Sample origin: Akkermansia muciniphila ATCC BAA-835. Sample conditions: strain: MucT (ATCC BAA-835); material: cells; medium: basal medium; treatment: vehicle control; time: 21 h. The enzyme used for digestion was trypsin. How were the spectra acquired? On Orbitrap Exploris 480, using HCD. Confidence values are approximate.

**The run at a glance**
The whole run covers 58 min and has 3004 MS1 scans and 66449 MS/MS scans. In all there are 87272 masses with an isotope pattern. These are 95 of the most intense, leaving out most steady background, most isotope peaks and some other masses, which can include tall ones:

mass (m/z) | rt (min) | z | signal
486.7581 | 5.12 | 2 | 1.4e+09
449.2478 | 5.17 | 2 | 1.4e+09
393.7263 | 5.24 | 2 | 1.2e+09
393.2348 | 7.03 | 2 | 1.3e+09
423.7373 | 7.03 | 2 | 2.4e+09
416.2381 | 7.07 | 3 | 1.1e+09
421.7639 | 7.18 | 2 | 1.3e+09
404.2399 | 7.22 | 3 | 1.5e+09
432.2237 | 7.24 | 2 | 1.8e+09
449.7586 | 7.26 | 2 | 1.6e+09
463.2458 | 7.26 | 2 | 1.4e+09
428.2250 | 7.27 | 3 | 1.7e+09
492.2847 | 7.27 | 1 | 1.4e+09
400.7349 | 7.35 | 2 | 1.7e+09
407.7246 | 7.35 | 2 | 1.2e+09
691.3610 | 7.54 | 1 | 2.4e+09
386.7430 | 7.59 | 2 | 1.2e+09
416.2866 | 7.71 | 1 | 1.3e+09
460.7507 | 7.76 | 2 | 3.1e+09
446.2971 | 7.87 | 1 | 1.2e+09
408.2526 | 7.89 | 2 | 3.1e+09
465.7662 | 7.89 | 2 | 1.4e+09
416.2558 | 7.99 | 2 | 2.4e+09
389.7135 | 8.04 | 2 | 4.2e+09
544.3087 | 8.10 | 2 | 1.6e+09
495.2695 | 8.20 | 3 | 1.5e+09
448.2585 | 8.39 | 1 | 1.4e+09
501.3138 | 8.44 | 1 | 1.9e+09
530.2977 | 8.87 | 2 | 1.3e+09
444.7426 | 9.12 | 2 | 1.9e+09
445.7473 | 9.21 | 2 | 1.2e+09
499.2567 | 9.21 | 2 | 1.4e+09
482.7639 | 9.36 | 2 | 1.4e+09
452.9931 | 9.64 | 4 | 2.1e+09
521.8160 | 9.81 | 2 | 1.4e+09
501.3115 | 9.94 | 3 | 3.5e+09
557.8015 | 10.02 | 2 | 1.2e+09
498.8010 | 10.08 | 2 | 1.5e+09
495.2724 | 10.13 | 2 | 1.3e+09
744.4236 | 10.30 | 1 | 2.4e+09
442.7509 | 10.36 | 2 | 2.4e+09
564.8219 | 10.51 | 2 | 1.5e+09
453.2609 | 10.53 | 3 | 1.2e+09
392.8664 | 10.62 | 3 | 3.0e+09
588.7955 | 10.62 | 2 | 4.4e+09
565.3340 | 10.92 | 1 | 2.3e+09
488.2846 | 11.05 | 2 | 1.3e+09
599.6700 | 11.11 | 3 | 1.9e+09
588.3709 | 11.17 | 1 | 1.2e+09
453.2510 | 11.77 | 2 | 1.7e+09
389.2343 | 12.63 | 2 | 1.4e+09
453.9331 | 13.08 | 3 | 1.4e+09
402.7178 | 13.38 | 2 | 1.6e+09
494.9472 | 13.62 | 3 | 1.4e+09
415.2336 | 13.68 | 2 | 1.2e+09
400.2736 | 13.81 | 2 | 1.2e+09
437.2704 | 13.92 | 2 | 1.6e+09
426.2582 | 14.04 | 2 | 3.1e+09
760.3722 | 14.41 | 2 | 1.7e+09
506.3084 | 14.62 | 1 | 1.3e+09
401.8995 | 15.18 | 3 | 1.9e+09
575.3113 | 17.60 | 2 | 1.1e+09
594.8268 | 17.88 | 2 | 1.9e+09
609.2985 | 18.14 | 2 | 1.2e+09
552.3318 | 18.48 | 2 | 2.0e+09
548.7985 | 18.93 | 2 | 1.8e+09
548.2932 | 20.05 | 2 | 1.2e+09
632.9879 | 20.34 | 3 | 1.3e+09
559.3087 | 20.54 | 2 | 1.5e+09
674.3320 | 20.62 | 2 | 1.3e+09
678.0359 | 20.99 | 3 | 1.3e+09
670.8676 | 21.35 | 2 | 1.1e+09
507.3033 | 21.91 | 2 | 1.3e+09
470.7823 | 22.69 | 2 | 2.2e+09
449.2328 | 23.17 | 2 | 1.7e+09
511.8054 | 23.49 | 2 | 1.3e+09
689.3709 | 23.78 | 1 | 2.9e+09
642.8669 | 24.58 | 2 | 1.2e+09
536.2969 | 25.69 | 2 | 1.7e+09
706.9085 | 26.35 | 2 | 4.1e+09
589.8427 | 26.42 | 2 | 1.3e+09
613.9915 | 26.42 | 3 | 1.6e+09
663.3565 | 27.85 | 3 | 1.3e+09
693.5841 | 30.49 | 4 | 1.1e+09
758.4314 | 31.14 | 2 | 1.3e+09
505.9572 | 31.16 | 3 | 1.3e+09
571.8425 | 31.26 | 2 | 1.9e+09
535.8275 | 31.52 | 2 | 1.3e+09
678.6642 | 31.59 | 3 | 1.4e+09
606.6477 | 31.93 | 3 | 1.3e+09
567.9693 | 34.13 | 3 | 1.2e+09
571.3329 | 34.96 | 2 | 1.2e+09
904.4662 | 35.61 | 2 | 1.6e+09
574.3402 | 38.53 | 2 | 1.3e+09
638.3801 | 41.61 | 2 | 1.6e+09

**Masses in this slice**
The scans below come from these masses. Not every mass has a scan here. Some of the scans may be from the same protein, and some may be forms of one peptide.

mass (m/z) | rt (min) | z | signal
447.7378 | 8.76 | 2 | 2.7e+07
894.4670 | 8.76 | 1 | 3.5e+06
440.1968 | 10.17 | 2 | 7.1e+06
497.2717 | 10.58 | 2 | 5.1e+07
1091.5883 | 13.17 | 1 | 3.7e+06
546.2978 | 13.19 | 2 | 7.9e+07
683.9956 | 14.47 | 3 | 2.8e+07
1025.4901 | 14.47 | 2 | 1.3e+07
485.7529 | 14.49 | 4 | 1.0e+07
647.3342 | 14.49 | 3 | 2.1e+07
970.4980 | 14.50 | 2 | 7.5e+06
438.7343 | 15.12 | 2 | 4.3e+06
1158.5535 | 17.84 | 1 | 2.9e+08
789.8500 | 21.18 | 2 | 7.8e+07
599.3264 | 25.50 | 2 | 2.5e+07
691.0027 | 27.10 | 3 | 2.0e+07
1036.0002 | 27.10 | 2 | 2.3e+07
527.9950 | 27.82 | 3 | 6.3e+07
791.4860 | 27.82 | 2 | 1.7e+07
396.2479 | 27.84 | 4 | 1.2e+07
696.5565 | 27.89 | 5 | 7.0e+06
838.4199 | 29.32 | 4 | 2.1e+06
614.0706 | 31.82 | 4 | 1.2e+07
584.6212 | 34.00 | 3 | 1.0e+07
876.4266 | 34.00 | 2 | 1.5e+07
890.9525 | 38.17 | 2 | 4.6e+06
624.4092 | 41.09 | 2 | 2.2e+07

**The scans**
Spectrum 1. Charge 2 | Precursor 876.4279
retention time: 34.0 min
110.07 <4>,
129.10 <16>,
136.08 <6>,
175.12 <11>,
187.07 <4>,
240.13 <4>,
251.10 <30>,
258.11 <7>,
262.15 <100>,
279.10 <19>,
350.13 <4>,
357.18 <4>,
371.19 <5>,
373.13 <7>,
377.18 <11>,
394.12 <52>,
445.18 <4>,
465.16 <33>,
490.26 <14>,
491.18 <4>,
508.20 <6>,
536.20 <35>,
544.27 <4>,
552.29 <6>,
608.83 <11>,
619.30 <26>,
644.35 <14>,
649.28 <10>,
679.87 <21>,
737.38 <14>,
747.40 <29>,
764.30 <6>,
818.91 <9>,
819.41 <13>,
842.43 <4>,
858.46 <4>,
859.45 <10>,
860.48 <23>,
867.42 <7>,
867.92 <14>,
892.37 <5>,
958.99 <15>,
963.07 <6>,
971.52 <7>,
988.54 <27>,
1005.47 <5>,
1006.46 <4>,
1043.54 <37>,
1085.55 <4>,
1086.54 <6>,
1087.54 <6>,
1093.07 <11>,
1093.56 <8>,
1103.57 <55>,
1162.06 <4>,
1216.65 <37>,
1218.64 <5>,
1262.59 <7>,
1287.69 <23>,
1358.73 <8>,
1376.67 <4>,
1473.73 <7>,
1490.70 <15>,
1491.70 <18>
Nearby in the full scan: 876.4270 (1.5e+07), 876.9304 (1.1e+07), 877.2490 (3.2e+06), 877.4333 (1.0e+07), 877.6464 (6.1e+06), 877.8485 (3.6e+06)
Peak labels:
175.12,y1+ +R
262.15,y2+ +S
377.18,y3+ +D
490.26,y4+ +L
619.30,y5+ +E
747.40,y6+ +K
860.48,y7+ +L
988.54,y8+ +Q
1103.57,y9+ +D
552.29,y9++
1216.65,y10+ +L
608.83,y10++
1287.69,y11+ +A
644.35,y11++
1358.73,y12+ +A
679.87,y12++
737.38,y13++ +D
818.91,y14++ +Y
279.10,b2+ +DY
394.12,b3+ +D
465.16,b4+ +A
536.20,b5+ +A
649.28,b6+ +L
764.30,b7+ +D
892.37,b8+ +Q
1262.59,b11+ +LKE
1490.70,b13+ +LD
971.52,y8-NH3+
1085.55,y9-H2O+
1086.54,y9-NH3+
251.10,a2+
508.20,a5+
867.42,precursor-H2O++
867.92,precursor-NH3++
187.07,int DA
258.11,int DAA
350.13,int YDA
357.18,int LDQ
371.19,int DAAL
136.08,Y immonium
819.41,y14++ iso1
1087.54,y9-NH3+ iso1
1491.70,b13+ iso1
Best candidate: DYDAALDQLKELDSR
Confidence: firm
Runners-up: none

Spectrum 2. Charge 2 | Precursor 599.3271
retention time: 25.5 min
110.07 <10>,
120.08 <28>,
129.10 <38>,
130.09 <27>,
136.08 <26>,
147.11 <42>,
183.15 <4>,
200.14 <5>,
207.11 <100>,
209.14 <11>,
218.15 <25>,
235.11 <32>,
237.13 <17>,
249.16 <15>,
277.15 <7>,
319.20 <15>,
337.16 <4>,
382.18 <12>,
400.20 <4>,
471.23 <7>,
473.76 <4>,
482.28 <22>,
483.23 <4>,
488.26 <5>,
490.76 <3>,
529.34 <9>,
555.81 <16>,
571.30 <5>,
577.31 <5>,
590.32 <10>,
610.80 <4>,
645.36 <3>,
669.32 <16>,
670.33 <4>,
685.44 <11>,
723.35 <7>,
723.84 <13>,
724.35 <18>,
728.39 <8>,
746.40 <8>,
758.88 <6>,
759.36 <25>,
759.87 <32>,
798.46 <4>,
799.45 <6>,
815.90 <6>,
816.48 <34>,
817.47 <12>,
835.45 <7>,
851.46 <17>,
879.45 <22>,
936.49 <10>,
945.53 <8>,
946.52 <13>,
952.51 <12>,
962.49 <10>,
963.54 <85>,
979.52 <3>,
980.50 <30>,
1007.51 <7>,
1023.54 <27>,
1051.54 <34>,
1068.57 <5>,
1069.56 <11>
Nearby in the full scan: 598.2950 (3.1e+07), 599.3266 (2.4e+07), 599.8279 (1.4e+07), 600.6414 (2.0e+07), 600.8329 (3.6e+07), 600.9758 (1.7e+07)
Peak labels: -
Best candidate: no confident match

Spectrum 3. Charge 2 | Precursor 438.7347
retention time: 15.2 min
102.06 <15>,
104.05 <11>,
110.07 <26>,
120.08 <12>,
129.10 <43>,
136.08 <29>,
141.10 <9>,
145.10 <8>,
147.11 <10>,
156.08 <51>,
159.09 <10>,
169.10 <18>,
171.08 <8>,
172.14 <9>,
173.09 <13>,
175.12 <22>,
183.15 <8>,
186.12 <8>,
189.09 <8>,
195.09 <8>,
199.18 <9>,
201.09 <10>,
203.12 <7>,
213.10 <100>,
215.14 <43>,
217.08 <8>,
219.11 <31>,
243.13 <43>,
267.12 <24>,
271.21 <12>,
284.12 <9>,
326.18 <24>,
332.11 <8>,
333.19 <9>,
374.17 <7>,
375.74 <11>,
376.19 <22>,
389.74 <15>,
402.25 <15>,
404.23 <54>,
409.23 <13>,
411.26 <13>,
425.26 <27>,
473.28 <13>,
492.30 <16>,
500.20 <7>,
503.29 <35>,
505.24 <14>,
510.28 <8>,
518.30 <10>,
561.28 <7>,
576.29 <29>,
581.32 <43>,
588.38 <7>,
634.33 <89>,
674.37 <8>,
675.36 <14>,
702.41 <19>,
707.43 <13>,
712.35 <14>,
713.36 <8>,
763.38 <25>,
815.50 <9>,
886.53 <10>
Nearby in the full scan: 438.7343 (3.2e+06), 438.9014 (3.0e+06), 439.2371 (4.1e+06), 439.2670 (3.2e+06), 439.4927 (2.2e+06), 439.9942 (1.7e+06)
Peak labels:
175.12,y1+ +R
333.19,y3+ +AS
404.23,y4+ +A
503.29,y5+ +V
634.33,y6+ +M
763.38,y7+ +E
243.13,b2+ +LE
374.17,b3+ +M
215.14,a2+
102.06,E immonium
104.05,M immonium
Best candidate: LEMVAASR
Confidence: firm
Runners-up: none
Likely also present: TDDPALNAELKK, charge 3, m/z 438.90; its peaks: y1+ 147.11, b2+ 217.08, b3+ 332.11, b5+ 500.20, y6+ 702.41, y7+ 815.50, y8+ 886.53

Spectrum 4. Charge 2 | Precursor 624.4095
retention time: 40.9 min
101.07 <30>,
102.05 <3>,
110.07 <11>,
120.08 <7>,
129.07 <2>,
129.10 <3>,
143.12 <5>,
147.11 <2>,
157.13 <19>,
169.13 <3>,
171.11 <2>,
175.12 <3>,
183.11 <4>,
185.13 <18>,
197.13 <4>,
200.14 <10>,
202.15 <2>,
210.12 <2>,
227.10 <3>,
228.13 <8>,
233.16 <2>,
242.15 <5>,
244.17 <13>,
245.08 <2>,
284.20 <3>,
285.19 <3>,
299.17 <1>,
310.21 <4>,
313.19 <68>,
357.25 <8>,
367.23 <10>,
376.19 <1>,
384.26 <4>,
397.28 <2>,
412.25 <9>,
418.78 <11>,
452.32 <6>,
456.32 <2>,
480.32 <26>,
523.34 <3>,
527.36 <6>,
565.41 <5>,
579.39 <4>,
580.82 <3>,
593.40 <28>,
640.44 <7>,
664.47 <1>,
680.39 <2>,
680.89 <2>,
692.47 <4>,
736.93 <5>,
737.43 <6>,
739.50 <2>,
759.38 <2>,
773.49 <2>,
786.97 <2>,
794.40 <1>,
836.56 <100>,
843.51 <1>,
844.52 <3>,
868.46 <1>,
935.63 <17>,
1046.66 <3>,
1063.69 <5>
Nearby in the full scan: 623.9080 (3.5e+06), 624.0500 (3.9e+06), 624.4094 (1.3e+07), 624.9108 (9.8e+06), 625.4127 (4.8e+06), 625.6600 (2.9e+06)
Peak labels:
147.11,y1+ +K
244.17,y2+ +P
357.25,y3+ +I
527.36,y5+ +GI
640.44,y6+ +L
739.50,y7+ +V
836.56,y8+ +P
418.78,y8++
935.63,y9+ +V
1063.69,y10+ +Q
185.13,b2+ +AL
313.19,b3+ +Q
412.25,b4+ +V
129.10,y1-H2O+
452.32,y4-H2O+
1046.66,y10-NH3+
157.13,a2+
285.19,a3+
384.26,a4+
143.12,int LG-CO
169.13,int VP-CO
171.11,int LG
197.13,int VP
200.14,int QV-CO
228.13,int QV
242.15,int LQ
284.20,int LGI
310.21,int PVL
367.23,int PVLG
397.28,int LGII
480.32,int PVLGI
593.40,int PVLGII
101.07,Q immonium
Best candidate: ALQVPVLGIIPK
Confidence: firm
Runners-up: none

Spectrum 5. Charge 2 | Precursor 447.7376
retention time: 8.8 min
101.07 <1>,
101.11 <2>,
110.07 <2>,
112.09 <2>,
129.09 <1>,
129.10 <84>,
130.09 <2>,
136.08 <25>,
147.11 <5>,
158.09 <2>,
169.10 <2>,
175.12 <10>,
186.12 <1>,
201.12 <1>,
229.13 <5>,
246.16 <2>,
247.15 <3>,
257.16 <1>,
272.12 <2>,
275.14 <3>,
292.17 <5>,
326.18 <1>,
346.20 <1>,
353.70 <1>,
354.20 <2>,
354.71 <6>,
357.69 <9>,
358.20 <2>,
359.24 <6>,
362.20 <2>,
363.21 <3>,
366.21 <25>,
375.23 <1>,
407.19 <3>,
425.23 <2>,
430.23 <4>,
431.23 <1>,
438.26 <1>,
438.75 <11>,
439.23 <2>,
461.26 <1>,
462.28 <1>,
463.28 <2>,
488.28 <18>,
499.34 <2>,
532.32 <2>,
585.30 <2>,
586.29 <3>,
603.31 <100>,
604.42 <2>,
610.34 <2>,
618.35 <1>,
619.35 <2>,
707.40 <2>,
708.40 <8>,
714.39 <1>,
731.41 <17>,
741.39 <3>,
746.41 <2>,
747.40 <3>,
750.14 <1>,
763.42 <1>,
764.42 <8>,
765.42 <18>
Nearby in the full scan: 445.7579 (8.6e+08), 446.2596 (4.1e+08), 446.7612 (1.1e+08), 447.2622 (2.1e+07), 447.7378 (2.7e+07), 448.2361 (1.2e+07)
Peak labels:
175.12,y1+ +R
246.16,y2+ +A
359.24,y3+ +I
488.28,y4+ +E
603.31,y5+ +D
731.41,y6+ +K
366.21,y6++
292.17,b2+ +YK
407.19,b3+ +D
158.09,y1-NH3+
229.13,y2-NH3+
585.30,y5-H2O+
586.29,y5-NH3+
714.39,y6-NH3+
357.69,y6-NH3++
275.14,b2-NH3+
439.23,precursor-NH3++
101.11,K immonium
112.09,R-NH3 immonium
136.08,Y immonium
Best candidate: YKDEIAR
Confidence: firm
Runners-up: none

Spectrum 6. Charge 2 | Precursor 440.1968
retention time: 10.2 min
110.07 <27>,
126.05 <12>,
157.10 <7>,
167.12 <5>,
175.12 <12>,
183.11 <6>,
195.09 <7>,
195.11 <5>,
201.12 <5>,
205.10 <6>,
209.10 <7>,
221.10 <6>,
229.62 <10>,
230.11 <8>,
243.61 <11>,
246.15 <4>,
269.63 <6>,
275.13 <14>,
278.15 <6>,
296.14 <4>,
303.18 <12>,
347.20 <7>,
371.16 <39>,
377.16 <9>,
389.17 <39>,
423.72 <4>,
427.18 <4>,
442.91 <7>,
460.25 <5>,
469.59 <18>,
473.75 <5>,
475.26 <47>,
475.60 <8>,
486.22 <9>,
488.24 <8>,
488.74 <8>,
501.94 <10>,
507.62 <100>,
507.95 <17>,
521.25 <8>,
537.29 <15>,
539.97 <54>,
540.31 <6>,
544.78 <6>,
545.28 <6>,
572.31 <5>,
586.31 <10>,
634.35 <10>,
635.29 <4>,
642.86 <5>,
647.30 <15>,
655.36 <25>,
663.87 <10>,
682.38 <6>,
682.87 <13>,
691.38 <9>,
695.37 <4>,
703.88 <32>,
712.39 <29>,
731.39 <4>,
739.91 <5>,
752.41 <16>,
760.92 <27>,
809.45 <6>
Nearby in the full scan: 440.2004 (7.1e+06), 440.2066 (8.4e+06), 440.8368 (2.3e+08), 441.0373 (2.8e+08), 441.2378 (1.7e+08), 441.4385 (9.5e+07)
Peak labels:
175.12,y1+ +R
647.30,y5+
205.10,a2+
Best candidate: TMEDVER
Confidence: good
Runners-up: none

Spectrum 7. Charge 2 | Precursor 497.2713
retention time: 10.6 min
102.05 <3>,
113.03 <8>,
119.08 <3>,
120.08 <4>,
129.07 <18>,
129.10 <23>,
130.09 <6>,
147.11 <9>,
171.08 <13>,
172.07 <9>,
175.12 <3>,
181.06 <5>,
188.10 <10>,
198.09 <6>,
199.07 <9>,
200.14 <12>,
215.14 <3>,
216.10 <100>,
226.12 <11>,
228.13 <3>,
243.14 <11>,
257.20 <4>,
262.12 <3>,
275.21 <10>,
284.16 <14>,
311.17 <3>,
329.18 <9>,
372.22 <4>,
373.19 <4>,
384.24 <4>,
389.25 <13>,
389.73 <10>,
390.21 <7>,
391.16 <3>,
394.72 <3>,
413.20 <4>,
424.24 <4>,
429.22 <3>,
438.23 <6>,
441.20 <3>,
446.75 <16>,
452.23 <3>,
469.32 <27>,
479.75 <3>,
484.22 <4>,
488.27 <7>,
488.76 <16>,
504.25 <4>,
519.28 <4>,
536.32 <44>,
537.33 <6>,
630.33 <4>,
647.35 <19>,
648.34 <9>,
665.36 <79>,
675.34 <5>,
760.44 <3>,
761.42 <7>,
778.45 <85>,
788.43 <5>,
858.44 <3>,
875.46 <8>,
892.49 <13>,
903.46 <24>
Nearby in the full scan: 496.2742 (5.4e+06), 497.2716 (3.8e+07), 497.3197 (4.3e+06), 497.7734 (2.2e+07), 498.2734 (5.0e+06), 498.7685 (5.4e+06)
Peak labels:
147.11,y1+ +K
275.21,y2+ +K
389.25,y3+ +N
536.32,y4+ +F
665.36,y5+ +E
778.45,y6+ +I
389.73,y6++
892.49,y7+ +N
446.75,y7++
216.10,b2+ +TN
329.18,b3+ +I
129.10,y1-H2O+
130.09,y1-NH3+
257.20,y2-H2O+
372.22,y3-NH3+
647.35,y5-H2O+
760.44,y6-H2O+
761.42,y6-NH3+
875.46,y7-NH3+
438.23,y7-NH3++
198.09,b2-H2O+
199.07,b2-NH3+
311.17,b3-H2O+
441.20,b4-NH3+
188.10,a2+
488.27,precursor-H2O++
488.76,precursor-NH3++
200.14,int NI-CO
228.13,int NI
243.14,int NK
262.12,int FN
391.16,int EFN
504.25,int NIEF
102.05,E immonium
120.08,F immonium
Best candidate: TNIEFNKK
Confidence: firm
Runners-up: none

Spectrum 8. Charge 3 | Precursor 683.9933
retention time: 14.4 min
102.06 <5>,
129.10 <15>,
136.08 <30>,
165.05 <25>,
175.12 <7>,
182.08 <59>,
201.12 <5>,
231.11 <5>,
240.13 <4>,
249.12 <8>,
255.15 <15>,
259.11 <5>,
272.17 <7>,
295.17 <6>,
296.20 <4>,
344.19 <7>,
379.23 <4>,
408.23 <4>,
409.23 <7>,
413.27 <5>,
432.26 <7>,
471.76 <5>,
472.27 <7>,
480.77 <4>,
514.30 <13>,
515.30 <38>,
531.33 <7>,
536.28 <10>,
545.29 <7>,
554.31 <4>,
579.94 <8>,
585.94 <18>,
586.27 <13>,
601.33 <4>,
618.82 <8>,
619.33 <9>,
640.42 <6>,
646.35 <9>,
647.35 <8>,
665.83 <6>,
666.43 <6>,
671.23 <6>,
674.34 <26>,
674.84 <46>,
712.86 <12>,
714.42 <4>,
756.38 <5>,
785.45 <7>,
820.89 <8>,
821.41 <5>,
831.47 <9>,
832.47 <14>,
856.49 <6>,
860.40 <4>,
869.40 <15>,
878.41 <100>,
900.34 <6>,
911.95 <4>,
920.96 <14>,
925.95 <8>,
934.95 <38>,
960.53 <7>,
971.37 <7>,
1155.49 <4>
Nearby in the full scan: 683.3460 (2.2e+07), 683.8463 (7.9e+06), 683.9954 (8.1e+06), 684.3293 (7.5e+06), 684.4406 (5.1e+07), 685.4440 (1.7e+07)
Peak labels:
182.08,y1+ +Y
295.17,y2+ +L
344.19,b4+
601.33,b6+ +KE
714.42,b7+ +L
785.45,b8+ +A
856.49,b9+ +A
712.86,b14++
756.38,b15++ +S
820.89,b16++ +E
878.41,b17++ +D
934.95,b18++ +L
255.15,b3-H2O+
869.40,b17-H2O++
925.95,b18-H2O++
102.06,E immonium
136.08,Y immonium
Best candidate: SGKAKELAATQSHDSEDLY
Confidence: firm
Runners-up: none
Likely also present: EFEQGKDVGSIR, charge 2, m/z 682.84; its peaks: y1+ 175.12, y4+ 432.26, y5+ 531.33, y6+ 646.35, y8+ 831.47

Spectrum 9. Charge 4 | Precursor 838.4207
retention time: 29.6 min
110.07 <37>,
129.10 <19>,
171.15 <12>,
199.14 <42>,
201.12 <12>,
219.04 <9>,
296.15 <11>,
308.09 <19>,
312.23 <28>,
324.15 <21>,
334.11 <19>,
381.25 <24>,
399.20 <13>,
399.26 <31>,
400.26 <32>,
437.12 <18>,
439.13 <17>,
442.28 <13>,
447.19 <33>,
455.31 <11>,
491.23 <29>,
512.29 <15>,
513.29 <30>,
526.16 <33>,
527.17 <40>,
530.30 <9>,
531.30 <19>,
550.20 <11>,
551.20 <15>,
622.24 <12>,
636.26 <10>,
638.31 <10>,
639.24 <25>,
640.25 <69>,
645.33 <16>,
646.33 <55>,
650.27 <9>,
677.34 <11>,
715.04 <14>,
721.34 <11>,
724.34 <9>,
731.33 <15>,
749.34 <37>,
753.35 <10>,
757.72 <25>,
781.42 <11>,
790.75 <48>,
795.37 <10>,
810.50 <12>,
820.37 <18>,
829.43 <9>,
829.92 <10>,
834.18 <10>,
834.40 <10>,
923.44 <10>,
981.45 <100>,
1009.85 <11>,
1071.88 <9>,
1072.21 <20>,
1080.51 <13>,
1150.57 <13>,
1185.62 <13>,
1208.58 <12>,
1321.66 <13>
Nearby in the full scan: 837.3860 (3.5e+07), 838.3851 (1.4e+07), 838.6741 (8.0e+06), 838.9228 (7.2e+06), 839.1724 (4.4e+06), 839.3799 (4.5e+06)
Peak labels:
753.35,y6+
981.45,y8+ +PM
491.23,y8++
1080.51,y9+ +V
1208.58,y10+ +Q
1321.66,y11+ +L
1150.57,y19++
1009.85,y26+++
1071.88,y27+++ +W
324.15,b2+ +HW
724.34,b6+
795.37,b7+ +A
923.44,b8+ +Q
677.34,b17+++
715.04,b18+++ +L
757.72,b19+++ +Q
1185.62,b20++ +V
790.75,b20+++
296.15,a2+
110.07,H immonium
1072.21,y27+++ iso1
Best candidate: HWEATVAQKEEDLQKHVLQVPMYEQASR
Confidence: good
Runners-up: none

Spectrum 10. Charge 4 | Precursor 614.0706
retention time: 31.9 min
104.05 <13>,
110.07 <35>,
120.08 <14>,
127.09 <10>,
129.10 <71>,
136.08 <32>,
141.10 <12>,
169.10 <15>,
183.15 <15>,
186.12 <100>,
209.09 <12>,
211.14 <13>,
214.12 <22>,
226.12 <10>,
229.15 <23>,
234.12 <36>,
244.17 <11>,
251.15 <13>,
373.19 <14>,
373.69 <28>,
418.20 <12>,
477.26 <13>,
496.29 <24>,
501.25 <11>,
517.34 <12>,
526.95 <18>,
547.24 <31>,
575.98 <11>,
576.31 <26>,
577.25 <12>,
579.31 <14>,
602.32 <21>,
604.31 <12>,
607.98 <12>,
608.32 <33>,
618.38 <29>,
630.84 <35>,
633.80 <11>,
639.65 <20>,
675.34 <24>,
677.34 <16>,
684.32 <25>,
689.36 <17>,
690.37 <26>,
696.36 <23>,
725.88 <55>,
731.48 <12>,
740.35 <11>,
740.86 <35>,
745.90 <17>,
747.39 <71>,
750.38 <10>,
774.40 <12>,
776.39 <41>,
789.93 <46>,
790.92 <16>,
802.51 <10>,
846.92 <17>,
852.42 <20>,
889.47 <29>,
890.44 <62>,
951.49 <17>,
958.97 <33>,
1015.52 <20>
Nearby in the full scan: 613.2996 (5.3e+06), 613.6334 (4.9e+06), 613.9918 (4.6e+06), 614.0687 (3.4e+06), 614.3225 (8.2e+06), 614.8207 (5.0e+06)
Peak labels:
496.29,y8++
602.32,y10++ +PD
630.84,y11++ +G
696.36,y12++ +M
745.90,y13++ +V
846.92,y15++ +SD
890.44,y16++ +S
958.97,y17++ +H
639.65,y17+++
1015.52,y18++ +L
677.34,y18+++
747.39,y20+++ +PI
214.12,b2+ +NV
186.12,a2+
104.05,M immonium
110.07,H immonium
136.08,Y immonium
Best candidate: NVPILHSSDVMGPDAEAYRILR
Confidence: good
Runners-up: none
Likely also present: NFKAEVYVLTKEEGGR, charge 3, m/z 613.99; its peaks: y4+ 418.20, y5+ 547.24, y6+ 675.34, b6+ 689.36, y7+ 776.39, b7+ 852.42, y8+ 889.47, b8+ 951.49

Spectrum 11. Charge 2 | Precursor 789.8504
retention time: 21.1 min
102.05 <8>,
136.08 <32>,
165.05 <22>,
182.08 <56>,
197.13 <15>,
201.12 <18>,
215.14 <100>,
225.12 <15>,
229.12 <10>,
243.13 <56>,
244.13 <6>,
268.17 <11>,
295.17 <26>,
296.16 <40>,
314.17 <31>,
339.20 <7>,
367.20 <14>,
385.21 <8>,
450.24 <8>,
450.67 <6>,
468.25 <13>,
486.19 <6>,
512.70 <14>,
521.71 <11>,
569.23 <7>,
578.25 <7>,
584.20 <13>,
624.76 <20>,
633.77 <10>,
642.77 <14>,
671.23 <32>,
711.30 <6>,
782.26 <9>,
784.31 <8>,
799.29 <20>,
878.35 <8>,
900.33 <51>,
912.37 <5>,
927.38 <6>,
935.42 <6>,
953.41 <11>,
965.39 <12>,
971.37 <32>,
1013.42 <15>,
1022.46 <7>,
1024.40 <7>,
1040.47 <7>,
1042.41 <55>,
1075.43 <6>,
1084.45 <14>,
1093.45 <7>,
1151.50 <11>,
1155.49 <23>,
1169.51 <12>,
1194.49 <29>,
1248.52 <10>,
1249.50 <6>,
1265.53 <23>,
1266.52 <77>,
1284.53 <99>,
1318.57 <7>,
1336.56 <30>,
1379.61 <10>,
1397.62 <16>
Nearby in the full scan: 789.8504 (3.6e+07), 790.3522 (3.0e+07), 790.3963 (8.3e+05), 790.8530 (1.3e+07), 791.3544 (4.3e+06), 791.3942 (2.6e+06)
Against scan 8, this peptide measures about 471.27 Da lighter. Shared peaks include scan 8's y1+ and y2+. Moved by the same mass, divided by the ion's charge: scan 8's b17++ to 642.77 (b12++ here).
Peak labels:
182.08,y1+ +Y
295.17,y2+ +L
878.35,y7+
965.39,y8+ +S
1093.45,y9+ +Q
1194.49,y10+ +T
1265.53,y11+ +A
1336.56,y12+ +A
243.13,b2+ +EL
314.17,b3+ +A
385.21,b4+ +A
1040.47,b10+
1169.51,b11+ +E
1284.53,b12+ +D
642.77,b12++
1397.62,b13+ +L
1075.43,y9-H2O+
624.76,y11-NH3++
225.12,b2-H2O+
296.16,b3-H2O+
367.20,b4-H2O+
468.25,b5-H2O+
935.42,b9-H2O+
1022.46,b10-H2O+
1151.50,b11-H2O+
1266.52,b12-H2O+
633.77,b12-H2O++
1379.61,b13-H2O+
102.05,a1+
215.14,a2+
201.12,int DL-CO
229.12,int DL
136.08,Y immonium
Best candidate: ELAATQSHDSEDLY
Confidence: firm
Runners-up: none

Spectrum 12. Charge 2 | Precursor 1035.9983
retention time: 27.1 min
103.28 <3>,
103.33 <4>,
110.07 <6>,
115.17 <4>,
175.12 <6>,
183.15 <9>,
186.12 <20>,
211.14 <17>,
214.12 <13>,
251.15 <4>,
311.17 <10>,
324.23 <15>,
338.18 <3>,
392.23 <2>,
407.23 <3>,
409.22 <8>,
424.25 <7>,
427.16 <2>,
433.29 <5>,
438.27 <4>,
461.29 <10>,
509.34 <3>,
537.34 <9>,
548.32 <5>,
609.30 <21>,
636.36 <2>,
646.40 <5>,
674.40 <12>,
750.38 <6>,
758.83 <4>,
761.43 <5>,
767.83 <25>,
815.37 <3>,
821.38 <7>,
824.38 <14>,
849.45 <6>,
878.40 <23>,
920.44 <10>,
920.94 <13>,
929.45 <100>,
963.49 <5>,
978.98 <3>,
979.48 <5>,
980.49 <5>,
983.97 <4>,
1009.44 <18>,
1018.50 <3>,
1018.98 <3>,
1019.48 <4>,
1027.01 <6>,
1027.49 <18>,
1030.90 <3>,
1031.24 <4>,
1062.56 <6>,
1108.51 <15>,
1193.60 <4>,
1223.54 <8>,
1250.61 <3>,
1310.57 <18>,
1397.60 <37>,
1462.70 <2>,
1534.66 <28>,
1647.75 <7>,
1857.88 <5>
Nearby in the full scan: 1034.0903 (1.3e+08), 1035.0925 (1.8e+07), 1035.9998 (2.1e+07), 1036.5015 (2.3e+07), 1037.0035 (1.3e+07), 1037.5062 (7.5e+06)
Relative to scan 10, this peptide measures about 382.27 Da lighter. Shared peaks include that scan's b2+. Moved by the same mass, divided by the ion's charge: scan 10's y17++ to 767.83 (y14++ here), y18++ to 824.38 (y15++ here).
Peak labels:
175.12,y1+ +R
338.18,y2+ +Y
409.22,y3+ +A
609.30,y5+ +AE
821.38,y7+ +PD
878.40,y8+ +G
1009.44,y9+ +M
1108.51,y10+ +V
1223.54,y11+ +D
1310.57,y12+ +S
1397.60,y13+ +S
1534.66,y14+ +H
767.83,y14++
1647.75,y15+ +L
824.38,y15++
1857.88,y17+ +PI
929.45,y17++
978.98,y18++ +V
214.12,b2+ +NV
311.17,b3+ +P
424.25,b4+ +I
537.34,b5+ +L
674.40,b6+ +H
761.43,b7+ +S
963.49,b9+ +SD
1062.56,b10+ +V
1193.60,b11+ +M
1462.70,b14+ +GPD
758.83,y14-H2O++
815.37,y15-H2O++
920.44,y17-H2O++
407.23,b4-NH3+
186.12,a2+
509.34,a5+
646.40,a6+
1027.49,precursor-NH3++
183.15,int PI-CO
211.14,int PI
251.15,int LH
324.23,int PIL
427.16,int HSSD
461.29,int PILH
548.32,int PILHS
110.07,H immonium
920.94,y17-H2O++ iso1
979.48,y18++ iso1
Best candidate: NVPILHSSDVMGPDAEAYR
Confidence: firm
Runners-up: none

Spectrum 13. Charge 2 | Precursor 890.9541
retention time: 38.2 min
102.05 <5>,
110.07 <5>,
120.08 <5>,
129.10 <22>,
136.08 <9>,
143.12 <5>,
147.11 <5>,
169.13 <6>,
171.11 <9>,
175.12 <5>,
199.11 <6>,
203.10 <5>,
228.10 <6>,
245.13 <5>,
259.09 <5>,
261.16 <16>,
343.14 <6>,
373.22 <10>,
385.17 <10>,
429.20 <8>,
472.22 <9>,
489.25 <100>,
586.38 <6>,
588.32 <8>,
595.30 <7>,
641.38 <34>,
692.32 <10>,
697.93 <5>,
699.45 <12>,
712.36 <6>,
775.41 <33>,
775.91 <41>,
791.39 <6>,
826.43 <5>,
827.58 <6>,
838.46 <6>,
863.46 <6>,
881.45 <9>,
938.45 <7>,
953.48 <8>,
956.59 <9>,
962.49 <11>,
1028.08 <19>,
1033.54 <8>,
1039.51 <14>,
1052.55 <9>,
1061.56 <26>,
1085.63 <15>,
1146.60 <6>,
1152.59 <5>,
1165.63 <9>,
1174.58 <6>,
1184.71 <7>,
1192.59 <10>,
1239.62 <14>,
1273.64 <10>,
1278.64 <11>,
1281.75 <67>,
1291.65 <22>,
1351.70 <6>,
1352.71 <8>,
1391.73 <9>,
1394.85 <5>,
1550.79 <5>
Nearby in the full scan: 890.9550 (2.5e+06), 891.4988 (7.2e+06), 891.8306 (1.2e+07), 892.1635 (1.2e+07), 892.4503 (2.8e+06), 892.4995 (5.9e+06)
Peak labels:
147.11,y1+ +K
692.32,y8+
791.39,y9+ +V
938.45,y10+ +F
1039.51,y11+ +T
1152.59,y12+ +L
1239.62,y13+ +S
1352.71,y14+ +I
171.11,b2+ +GL
429.20,b4+ +EE
1391.73,b14+
129.10,y1-H2O+
143.12,a2+
102.05,E immonium
120.08,F immonium
Best candidate: GLEEISLTFVSGSAGEGK
Confidence: good
Runners-up: none
Likely also present: SSAPFKPLYESALPVEEKLNIIAR, charge 3, m/z 891.50; its peaks: y1+ 175.12, y6+ 699.45, y8+ 956.59, y9+ 1085.63, y10+ 1184.71, b12+ 1278.64, y11+ 1281.75

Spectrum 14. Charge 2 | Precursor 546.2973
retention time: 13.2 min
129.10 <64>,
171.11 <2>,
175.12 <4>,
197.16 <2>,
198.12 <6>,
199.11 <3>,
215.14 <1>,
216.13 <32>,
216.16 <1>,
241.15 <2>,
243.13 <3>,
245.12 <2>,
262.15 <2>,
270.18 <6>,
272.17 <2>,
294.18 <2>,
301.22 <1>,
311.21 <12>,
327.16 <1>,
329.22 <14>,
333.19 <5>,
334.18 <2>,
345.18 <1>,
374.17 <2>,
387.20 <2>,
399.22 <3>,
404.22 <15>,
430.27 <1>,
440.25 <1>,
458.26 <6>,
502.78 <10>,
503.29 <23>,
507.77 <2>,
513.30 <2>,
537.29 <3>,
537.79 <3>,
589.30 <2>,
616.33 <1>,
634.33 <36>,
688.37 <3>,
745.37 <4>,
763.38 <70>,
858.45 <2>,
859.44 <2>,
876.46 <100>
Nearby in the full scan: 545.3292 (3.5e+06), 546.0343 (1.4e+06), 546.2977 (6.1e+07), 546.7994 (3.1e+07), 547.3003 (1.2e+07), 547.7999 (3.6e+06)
Against scan 3, this peptide measures about 215.13 Da heavier. Recurring here: that scan's y1+, y3+, y4+, y5+, y6+ and y7+. Moved by the same mass: that scan's b2+ to 458.26 (b4+ here), b3+ to 589.30 (b5+ here).
Peak labels:
175.12,y1+ +R
262.15,y2+ +S
333.19,y3+ +A
404.22,y4+ +A
503.29,y5+ +V
634.33,y6+ +M
763.38,y7+ +E
876.46,y8+ +L
502.78,y9++ +K
216.13,b2+ +SK
329.22,b3+ +L
458.26,b4+ +E
589.30,b5+ +M
688.37,b6+ +V
245.12,y2-NH3+
387.20,y4-NH3+
616.33,y6-H2O+
745.37,y7-H2O+
858.45,y8-H2O+
198.12,b2-H2O+
199.11,b2-NH3+
311.21,b3-H2O+
440.25,b4-H2O+
301.22,a3+
430.27,a4+
537.29,precursor-H2O++
171.11,int VA
215.14,int LE-CO
243.13,int LE
374.17,int LEM
537.79,precursor-H2O++ iso1
Best candidate: SKLEMVAASR
Confidence: firm
Runners-up: none

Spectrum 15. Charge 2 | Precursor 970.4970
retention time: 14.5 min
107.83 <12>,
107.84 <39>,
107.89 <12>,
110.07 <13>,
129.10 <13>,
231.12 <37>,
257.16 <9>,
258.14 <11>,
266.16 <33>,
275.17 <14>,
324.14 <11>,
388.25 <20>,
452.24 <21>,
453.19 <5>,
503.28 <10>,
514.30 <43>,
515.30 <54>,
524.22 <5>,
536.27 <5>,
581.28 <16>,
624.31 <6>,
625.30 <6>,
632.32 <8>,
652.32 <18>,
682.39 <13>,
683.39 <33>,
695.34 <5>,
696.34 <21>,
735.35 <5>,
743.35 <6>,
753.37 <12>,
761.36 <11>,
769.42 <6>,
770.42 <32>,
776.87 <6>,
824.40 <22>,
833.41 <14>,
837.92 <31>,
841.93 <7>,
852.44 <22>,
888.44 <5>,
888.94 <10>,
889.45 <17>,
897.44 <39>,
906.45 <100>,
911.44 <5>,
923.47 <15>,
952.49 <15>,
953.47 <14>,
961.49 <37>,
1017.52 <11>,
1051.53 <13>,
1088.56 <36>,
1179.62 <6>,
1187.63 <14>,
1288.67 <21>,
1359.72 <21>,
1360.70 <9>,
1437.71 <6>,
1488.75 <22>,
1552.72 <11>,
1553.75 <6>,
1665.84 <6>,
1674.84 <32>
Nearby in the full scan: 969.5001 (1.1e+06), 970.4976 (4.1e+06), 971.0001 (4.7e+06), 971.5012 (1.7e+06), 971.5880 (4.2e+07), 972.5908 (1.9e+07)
Peak labels:
275.17,y2+ +QK
388.25,y3+ +L
503.28,y4+ +D
632.32,y5+ +E
761.36,y6+ +E
889.45,y7+ +K
1017.52,y8+ +Q
1088.56,y9+ +A
1187.63,y10+ +V
1288.67,y11+ +T
1359.72,y12+ +A
1488.75,y13+ +E
1674.84,y14+ +W
837.92,y14++
906.45,y15++ +H
266.16,b2+ +KH
452.24,b3+ +W
581.28,b4+ +E
652.32,b5+ +A
753.37,b6+ +T
852.44,b7+ +V
923.47,b8+ +A
1051.53,b9+ +Q
1179.62,b10+ +K
1437.71,b12+ +EE
776.87,b13++ +D
833.41,b14++ +L
897.44,b15++ +Q
129.10,y1-H2O+
257.16,y2-H2O+
258.14,y2-NH3+
743.35,y6-H2O+
536.27,y9-NH3++
735.35,b6-H2O+
824.40,b14-H2O++
888.44,b15-H2O++
888.94,b15-NH3++
961.49,precursor-H2O++
324.14,int HW
453.19,int HWE
524.22,int HWEA
110.07,H immonium
Best candidate: KHWEATVAQKEEDLQK
Confidence: firm
Runners-up: none

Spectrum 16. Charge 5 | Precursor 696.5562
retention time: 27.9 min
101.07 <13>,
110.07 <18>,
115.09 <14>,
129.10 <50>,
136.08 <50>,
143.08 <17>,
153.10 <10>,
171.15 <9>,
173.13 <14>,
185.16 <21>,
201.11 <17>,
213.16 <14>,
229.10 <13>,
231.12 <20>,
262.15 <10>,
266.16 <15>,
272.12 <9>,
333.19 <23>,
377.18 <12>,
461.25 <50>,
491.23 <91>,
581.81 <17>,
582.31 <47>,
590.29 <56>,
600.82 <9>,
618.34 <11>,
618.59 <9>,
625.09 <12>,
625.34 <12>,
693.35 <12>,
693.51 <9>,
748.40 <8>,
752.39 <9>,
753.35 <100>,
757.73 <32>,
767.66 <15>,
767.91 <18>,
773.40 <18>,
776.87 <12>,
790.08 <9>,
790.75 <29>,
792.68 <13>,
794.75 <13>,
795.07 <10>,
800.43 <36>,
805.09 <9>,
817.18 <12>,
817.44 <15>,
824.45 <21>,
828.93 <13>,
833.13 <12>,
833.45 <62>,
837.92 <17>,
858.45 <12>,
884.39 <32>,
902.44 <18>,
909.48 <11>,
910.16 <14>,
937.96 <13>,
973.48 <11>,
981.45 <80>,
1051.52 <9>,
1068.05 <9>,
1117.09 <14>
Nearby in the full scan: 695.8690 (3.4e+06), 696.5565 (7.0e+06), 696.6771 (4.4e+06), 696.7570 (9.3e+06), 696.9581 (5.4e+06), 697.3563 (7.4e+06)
Relative to scan 9, this peptide measures about 128.09 Da heavier. The peaks in common include scan 9's y8+ and y8++. Moved by the same mass, divided by the ion's charge: that scan's b8+ to 1051.52 (b9+ here), b18+++ to 757.73 (b19+++ here), b19+++ to 800.43 (b20+++ here), b20+++ to 833.45 (b21+++ here).
Peak labels:
262.15,y2+ +SR
333.19,y3+ +A
461.25,y4+ +Q
231.12,y4++
590.29,y5+ +E
884.39,y7+ +MY
981.45,y8+ +P
491.23,y8++
266.16,b2+ +KH
753.35,b6+
377.18,b6++
1051.52,b9+ +VAQ
776.87,b13++
757.73,b19+++
800.43,b20+++ +Q
833.45,b21+++ +V
909.48,b23+++ +PM
581.81,b10-NH3++
185.16,int VL-CO
213.16,int VL
101.07,Q immonium
110.07,H immonium
136.08,Y immonium
Best candidate: KHWEATVAQKEEDLQKHVLQVPMYEQASR
Confidence: good
Runners-up: none

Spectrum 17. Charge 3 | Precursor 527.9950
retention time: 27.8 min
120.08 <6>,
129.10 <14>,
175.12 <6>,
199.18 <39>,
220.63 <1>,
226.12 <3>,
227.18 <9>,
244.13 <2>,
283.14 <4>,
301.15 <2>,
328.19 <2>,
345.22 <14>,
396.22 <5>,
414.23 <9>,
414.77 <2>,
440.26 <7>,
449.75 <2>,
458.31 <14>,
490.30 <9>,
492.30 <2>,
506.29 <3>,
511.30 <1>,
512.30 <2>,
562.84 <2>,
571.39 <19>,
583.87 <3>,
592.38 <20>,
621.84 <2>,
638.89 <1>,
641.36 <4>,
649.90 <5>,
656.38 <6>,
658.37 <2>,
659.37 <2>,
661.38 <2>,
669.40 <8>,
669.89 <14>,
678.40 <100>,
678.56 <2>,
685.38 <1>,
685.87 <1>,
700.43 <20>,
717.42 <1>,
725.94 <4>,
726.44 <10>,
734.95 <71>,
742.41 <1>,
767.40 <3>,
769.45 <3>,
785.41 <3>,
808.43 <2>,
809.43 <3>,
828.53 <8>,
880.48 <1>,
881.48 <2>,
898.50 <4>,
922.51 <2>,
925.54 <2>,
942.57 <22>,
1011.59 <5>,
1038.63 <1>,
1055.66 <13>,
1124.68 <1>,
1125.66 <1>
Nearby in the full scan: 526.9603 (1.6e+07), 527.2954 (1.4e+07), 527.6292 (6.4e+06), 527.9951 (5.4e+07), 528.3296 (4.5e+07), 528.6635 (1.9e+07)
Peak labels:
175.12,y1+ +R
345.22,y3+ +GL
458.31,y4+ +I
571.39,y5+ +L
700.43,y6+ +E
828.53,y7+ +K
414.77,y7++
942.57,y8+ +N
1055.66,y9+ +L
592.38,y10++ +K
649.90,y11++ +D
678.40,y12++ +G
734.95,y13++ +L
490.30,y13+++
227.18,b2+ +IL
1011.59,b9+
506.29,b9++
562.84,b10++ +L
925.54,y8-NH3+
1038.63,y9-NH3+
583.87,y10-NH3++
669.40,y12-H2O++
669.89,y12-NH3++
725.94,y13-H2O++
726.44,y13-NH3++
199.18,a2+
244.13,int DK
301.15,int GDK
414.23,int LGDK
Best candidate: ILGDKLNKELIGLR
Confidence: firm
Runners-up: none

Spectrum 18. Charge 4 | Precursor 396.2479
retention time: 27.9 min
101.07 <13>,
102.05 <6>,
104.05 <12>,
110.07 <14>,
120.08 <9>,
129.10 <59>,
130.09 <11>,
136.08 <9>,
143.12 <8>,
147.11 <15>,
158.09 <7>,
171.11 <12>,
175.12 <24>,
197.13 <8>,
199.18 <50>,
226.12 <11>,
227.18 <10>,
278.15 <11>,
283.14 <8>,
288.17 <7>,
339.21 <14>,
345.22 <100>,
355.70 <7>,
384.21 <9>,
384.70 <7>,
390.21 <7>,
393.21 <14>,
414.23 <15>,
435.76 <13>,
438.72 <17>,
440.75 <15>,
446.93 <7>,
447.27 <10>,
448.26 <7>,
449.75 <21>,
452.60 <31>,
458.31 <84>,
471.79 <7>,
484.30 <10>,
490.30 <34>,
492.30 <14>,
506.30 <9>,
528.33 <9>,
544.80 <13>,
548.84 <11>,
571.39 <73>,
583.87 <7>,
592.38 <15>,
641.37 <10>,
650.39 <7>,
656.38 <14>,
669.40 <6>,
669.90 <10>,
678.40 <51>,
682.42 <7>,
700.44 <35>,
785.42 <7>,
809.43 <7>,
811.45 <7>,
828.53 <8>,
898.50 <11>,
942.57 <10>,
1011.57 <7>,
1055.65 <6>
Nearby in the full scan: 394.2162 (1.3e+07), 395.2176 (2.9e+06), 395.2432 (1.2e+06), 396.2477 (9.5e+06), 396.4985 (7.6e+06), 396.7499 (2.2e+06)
Same neutral mass as scan 17, in a different charge state and at about the same time. The peaks in common include scan 17's y5+, y6+, y7+, y8+, y9+, y10++, y12++ and y13+++.
Peak labels:
175.12,y1+ +R
345.22,y3+ +GL
458.31,y4+ +I
571.39,y5+ +L
700.44,y6+ +E
828.53,y7+ +K
942.57,y8+ +N
471.79,y8++
1055.65,y9+ +L
528.33,y9++
592.38,y10++ +K
678.40,y12++ +GD
452.60,y12+++
490.30,y13+++ +L
227.18,b2+ +IL
1011.57,b9+
506.30,b9++
158.09,y1-NH3+
682.42,y6-H2O+
583.87,y10-NH3++
669.40,y12-H2O++
669.90,y12-NH3++
199.18,a2+
143.12,int LG-CO
171.11,int LG
414.23,int LGDK
102.05,E immonium
Best candidate: ILGDKLNKELIGLR
Confidence: firm
Runners-up: none

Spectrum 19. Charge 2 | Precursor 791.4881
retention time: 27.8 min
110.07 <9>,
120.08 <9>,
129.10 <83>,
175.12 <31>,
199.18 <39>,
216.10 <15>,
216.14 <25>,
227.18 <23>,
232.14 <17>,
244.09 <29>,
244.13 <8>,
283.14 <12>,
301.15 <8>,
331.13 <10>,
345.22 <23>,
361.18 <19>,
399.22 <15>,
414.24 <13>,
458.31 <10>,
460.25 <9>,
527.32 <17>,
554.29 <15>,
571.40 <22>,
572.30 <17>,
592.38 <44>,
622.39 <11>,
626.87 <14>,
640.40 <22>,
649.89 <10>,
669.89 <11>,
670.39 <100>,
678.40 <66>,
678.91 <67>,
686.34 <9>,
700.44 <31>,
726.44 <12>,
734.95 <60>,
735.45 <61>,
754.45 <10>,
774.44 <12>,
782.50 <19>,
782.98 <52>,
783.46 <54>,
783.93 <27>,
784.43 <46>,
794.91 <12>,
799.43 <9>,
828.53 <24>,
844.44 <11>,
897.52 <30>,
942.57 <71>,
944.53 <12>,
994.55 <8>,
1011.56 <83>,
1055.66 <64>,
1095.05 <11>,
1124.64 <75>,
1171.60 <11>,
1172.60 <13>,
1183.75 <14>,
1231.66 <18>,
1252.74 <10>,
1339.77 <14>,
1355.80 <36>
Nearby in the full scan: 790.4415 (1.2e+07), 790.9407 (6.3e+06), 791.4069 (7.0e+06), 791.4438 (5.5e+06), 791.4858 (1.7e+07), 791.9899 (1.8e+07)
Same neutral mass as scan 18, at another charge and at about the same time. Recurring here: scan 18's y4+, y5+, y6+, y7+, y8+, y9+, y10++ and y12++.
Peak labels:
175.12,y1+ +R
345.22,y3+ +GL
458.31,y4+ +I
571.40,y5+ +L
700.44,y6+ +E
828.53,y7+ +K
942.57,y8+ +N
1055.66,y9+ +L
1183.75,y10+ +K
592.38,y10++
649.89,y11++ +D
1355.80,y12+ +G
678.40,y12++
734.95,y13++ +L
227.18,b2+ +IL
399.22,b4+ +GD
527.32,b5+ +K
640.40,b6+ +L
754.45,b7+ +N
669.89,y12-NH3++
726.44,y13-NH3++
622.39,b6-H2O+
994.55,b9-NH3+
199.18,a2+
782.98,precursor-NH3++
216.14,int DK-CO
244.13,int DK
301.15,int GDK
414.24,int LGDK
678.91,y12++ iso1
735.45,y13++ iso1
Best candidate: ILGDKLNKELIGLR
Confidence: firm
Runners-up: none

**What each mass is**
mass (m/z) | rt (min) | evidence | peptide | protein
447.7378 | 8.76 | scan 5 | YKDEIAR | Capsular exopolysaccharide family (B2UKW3)
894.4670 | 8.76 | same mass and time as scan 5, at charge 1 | YKDEIAR | Capsular exopolysaccharide family (B2UKW3)
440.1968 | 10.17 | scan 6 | TMEDVER | Capsular exopolysaccharide family (B2UKW3)
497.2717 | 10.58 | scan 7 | TNIEFNKK | Capsular exopolysaccharide family (B2UKW3)
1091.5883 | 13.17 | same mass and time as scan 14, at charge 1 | SKLEMVAASR | Capsular exopolysaccharide family (B2UKW3)
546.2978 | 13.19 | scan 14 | SKLEMVAASR | Capsular exopolysaccharide family (B2UKW3)
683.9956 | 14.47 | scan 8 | SGKAKELAATQSHDSEDLY | Capsular exopolysaccharide family (B2UKW3)
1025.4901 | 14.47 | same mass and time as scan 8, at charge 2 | SGKAKELAATQSHDSEDLY | Capsular exopolysaccharide family (B2UKW3)
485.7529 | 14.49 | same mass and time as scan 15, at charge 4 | KHWEATVAQKEEDLQK | Capsular exopolysaccharide family (B2UKW3)
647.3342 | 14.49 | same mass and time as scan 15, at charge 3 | KHWEATVAQKEEDLQK | Capsular exopolysaccharide family (B2UKW3)
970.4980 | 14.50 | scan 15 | KHWEATVAQKEEDLQK | Capsular exopolysaccharide family (B2UKW3)
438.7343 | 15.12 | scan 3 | LEMVAASR | Capsular exopolysaccharide family (B2UKW3)
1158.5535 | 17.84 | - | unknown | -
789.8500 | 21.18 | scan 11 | ELAATQSHDSEDLY | Capsular exopolysaccharide family (B2UKW3)
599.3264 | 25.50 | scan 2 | unknown | -
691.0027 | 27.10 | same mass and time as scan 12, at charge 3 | NVPILHSSDVMGPDAEAYR | Capsular exopolysaccharide family (B2UKW3)
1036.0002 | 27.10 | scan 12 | NVPILHSSDVMGPDAEAYR | Capsular exopolysaccharide family (B2UKW3)
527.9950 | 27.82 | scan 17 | ILGDKLNKELIGLR | Capsular exopolysaccharide family (B2UKW3)
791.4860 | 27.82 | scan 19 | ILGDKLNKELIGLR | Capsular exopolysaccharide family (B2UKW3)
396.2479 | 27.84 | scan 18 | ILGDKLNKELIGLR | Capsular exopolysaccharide family (B2UKW3)
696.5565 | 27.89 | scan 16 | KHWEATVAQKEEDLQKHVLQVPMYEQASR | Capsular exopolysaccharide family (B2UKW3)
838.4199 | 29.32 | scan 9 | HWEATVAQKEEDLQKHVLQVPMYEQASR | Capsular exopolysaccharide family (B2UKW3)
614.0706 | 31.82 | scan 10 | NVPILHSSDVMGPDAEAYRILR | Capsular exopolysaccharide family (B2UKW3)
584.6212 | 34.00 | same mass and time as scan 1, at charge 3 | DYDAALDQLKELDSR | Capsular exopolysaccharide family (B2UKW3)
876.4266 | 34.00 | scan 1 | DYDAALDQLKELDSR | Capsular exopolysaccharide family (B2UKW3)
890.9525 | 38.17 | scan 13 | GLEEISLTFVSGSAGEGK | Capsular exopolysaccharide family (B2UKW3)
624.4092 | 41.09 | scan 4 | ALQVPVLGIIPK | Capsular exopolysaccharide family (B2UKW3)

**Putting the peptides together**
- Scans 1, 3, 4, 5, 6, 7, 8, 9, 10, 11, 12, 13, 14, 15, 16, 17, 18 and 19: 16 peptides of Capsular exopolysaccharide family (Amuc_1413, B2UKW3). These scans cover residues 319-332, 337-397, 453-519 and 717-735 of its 735 residues.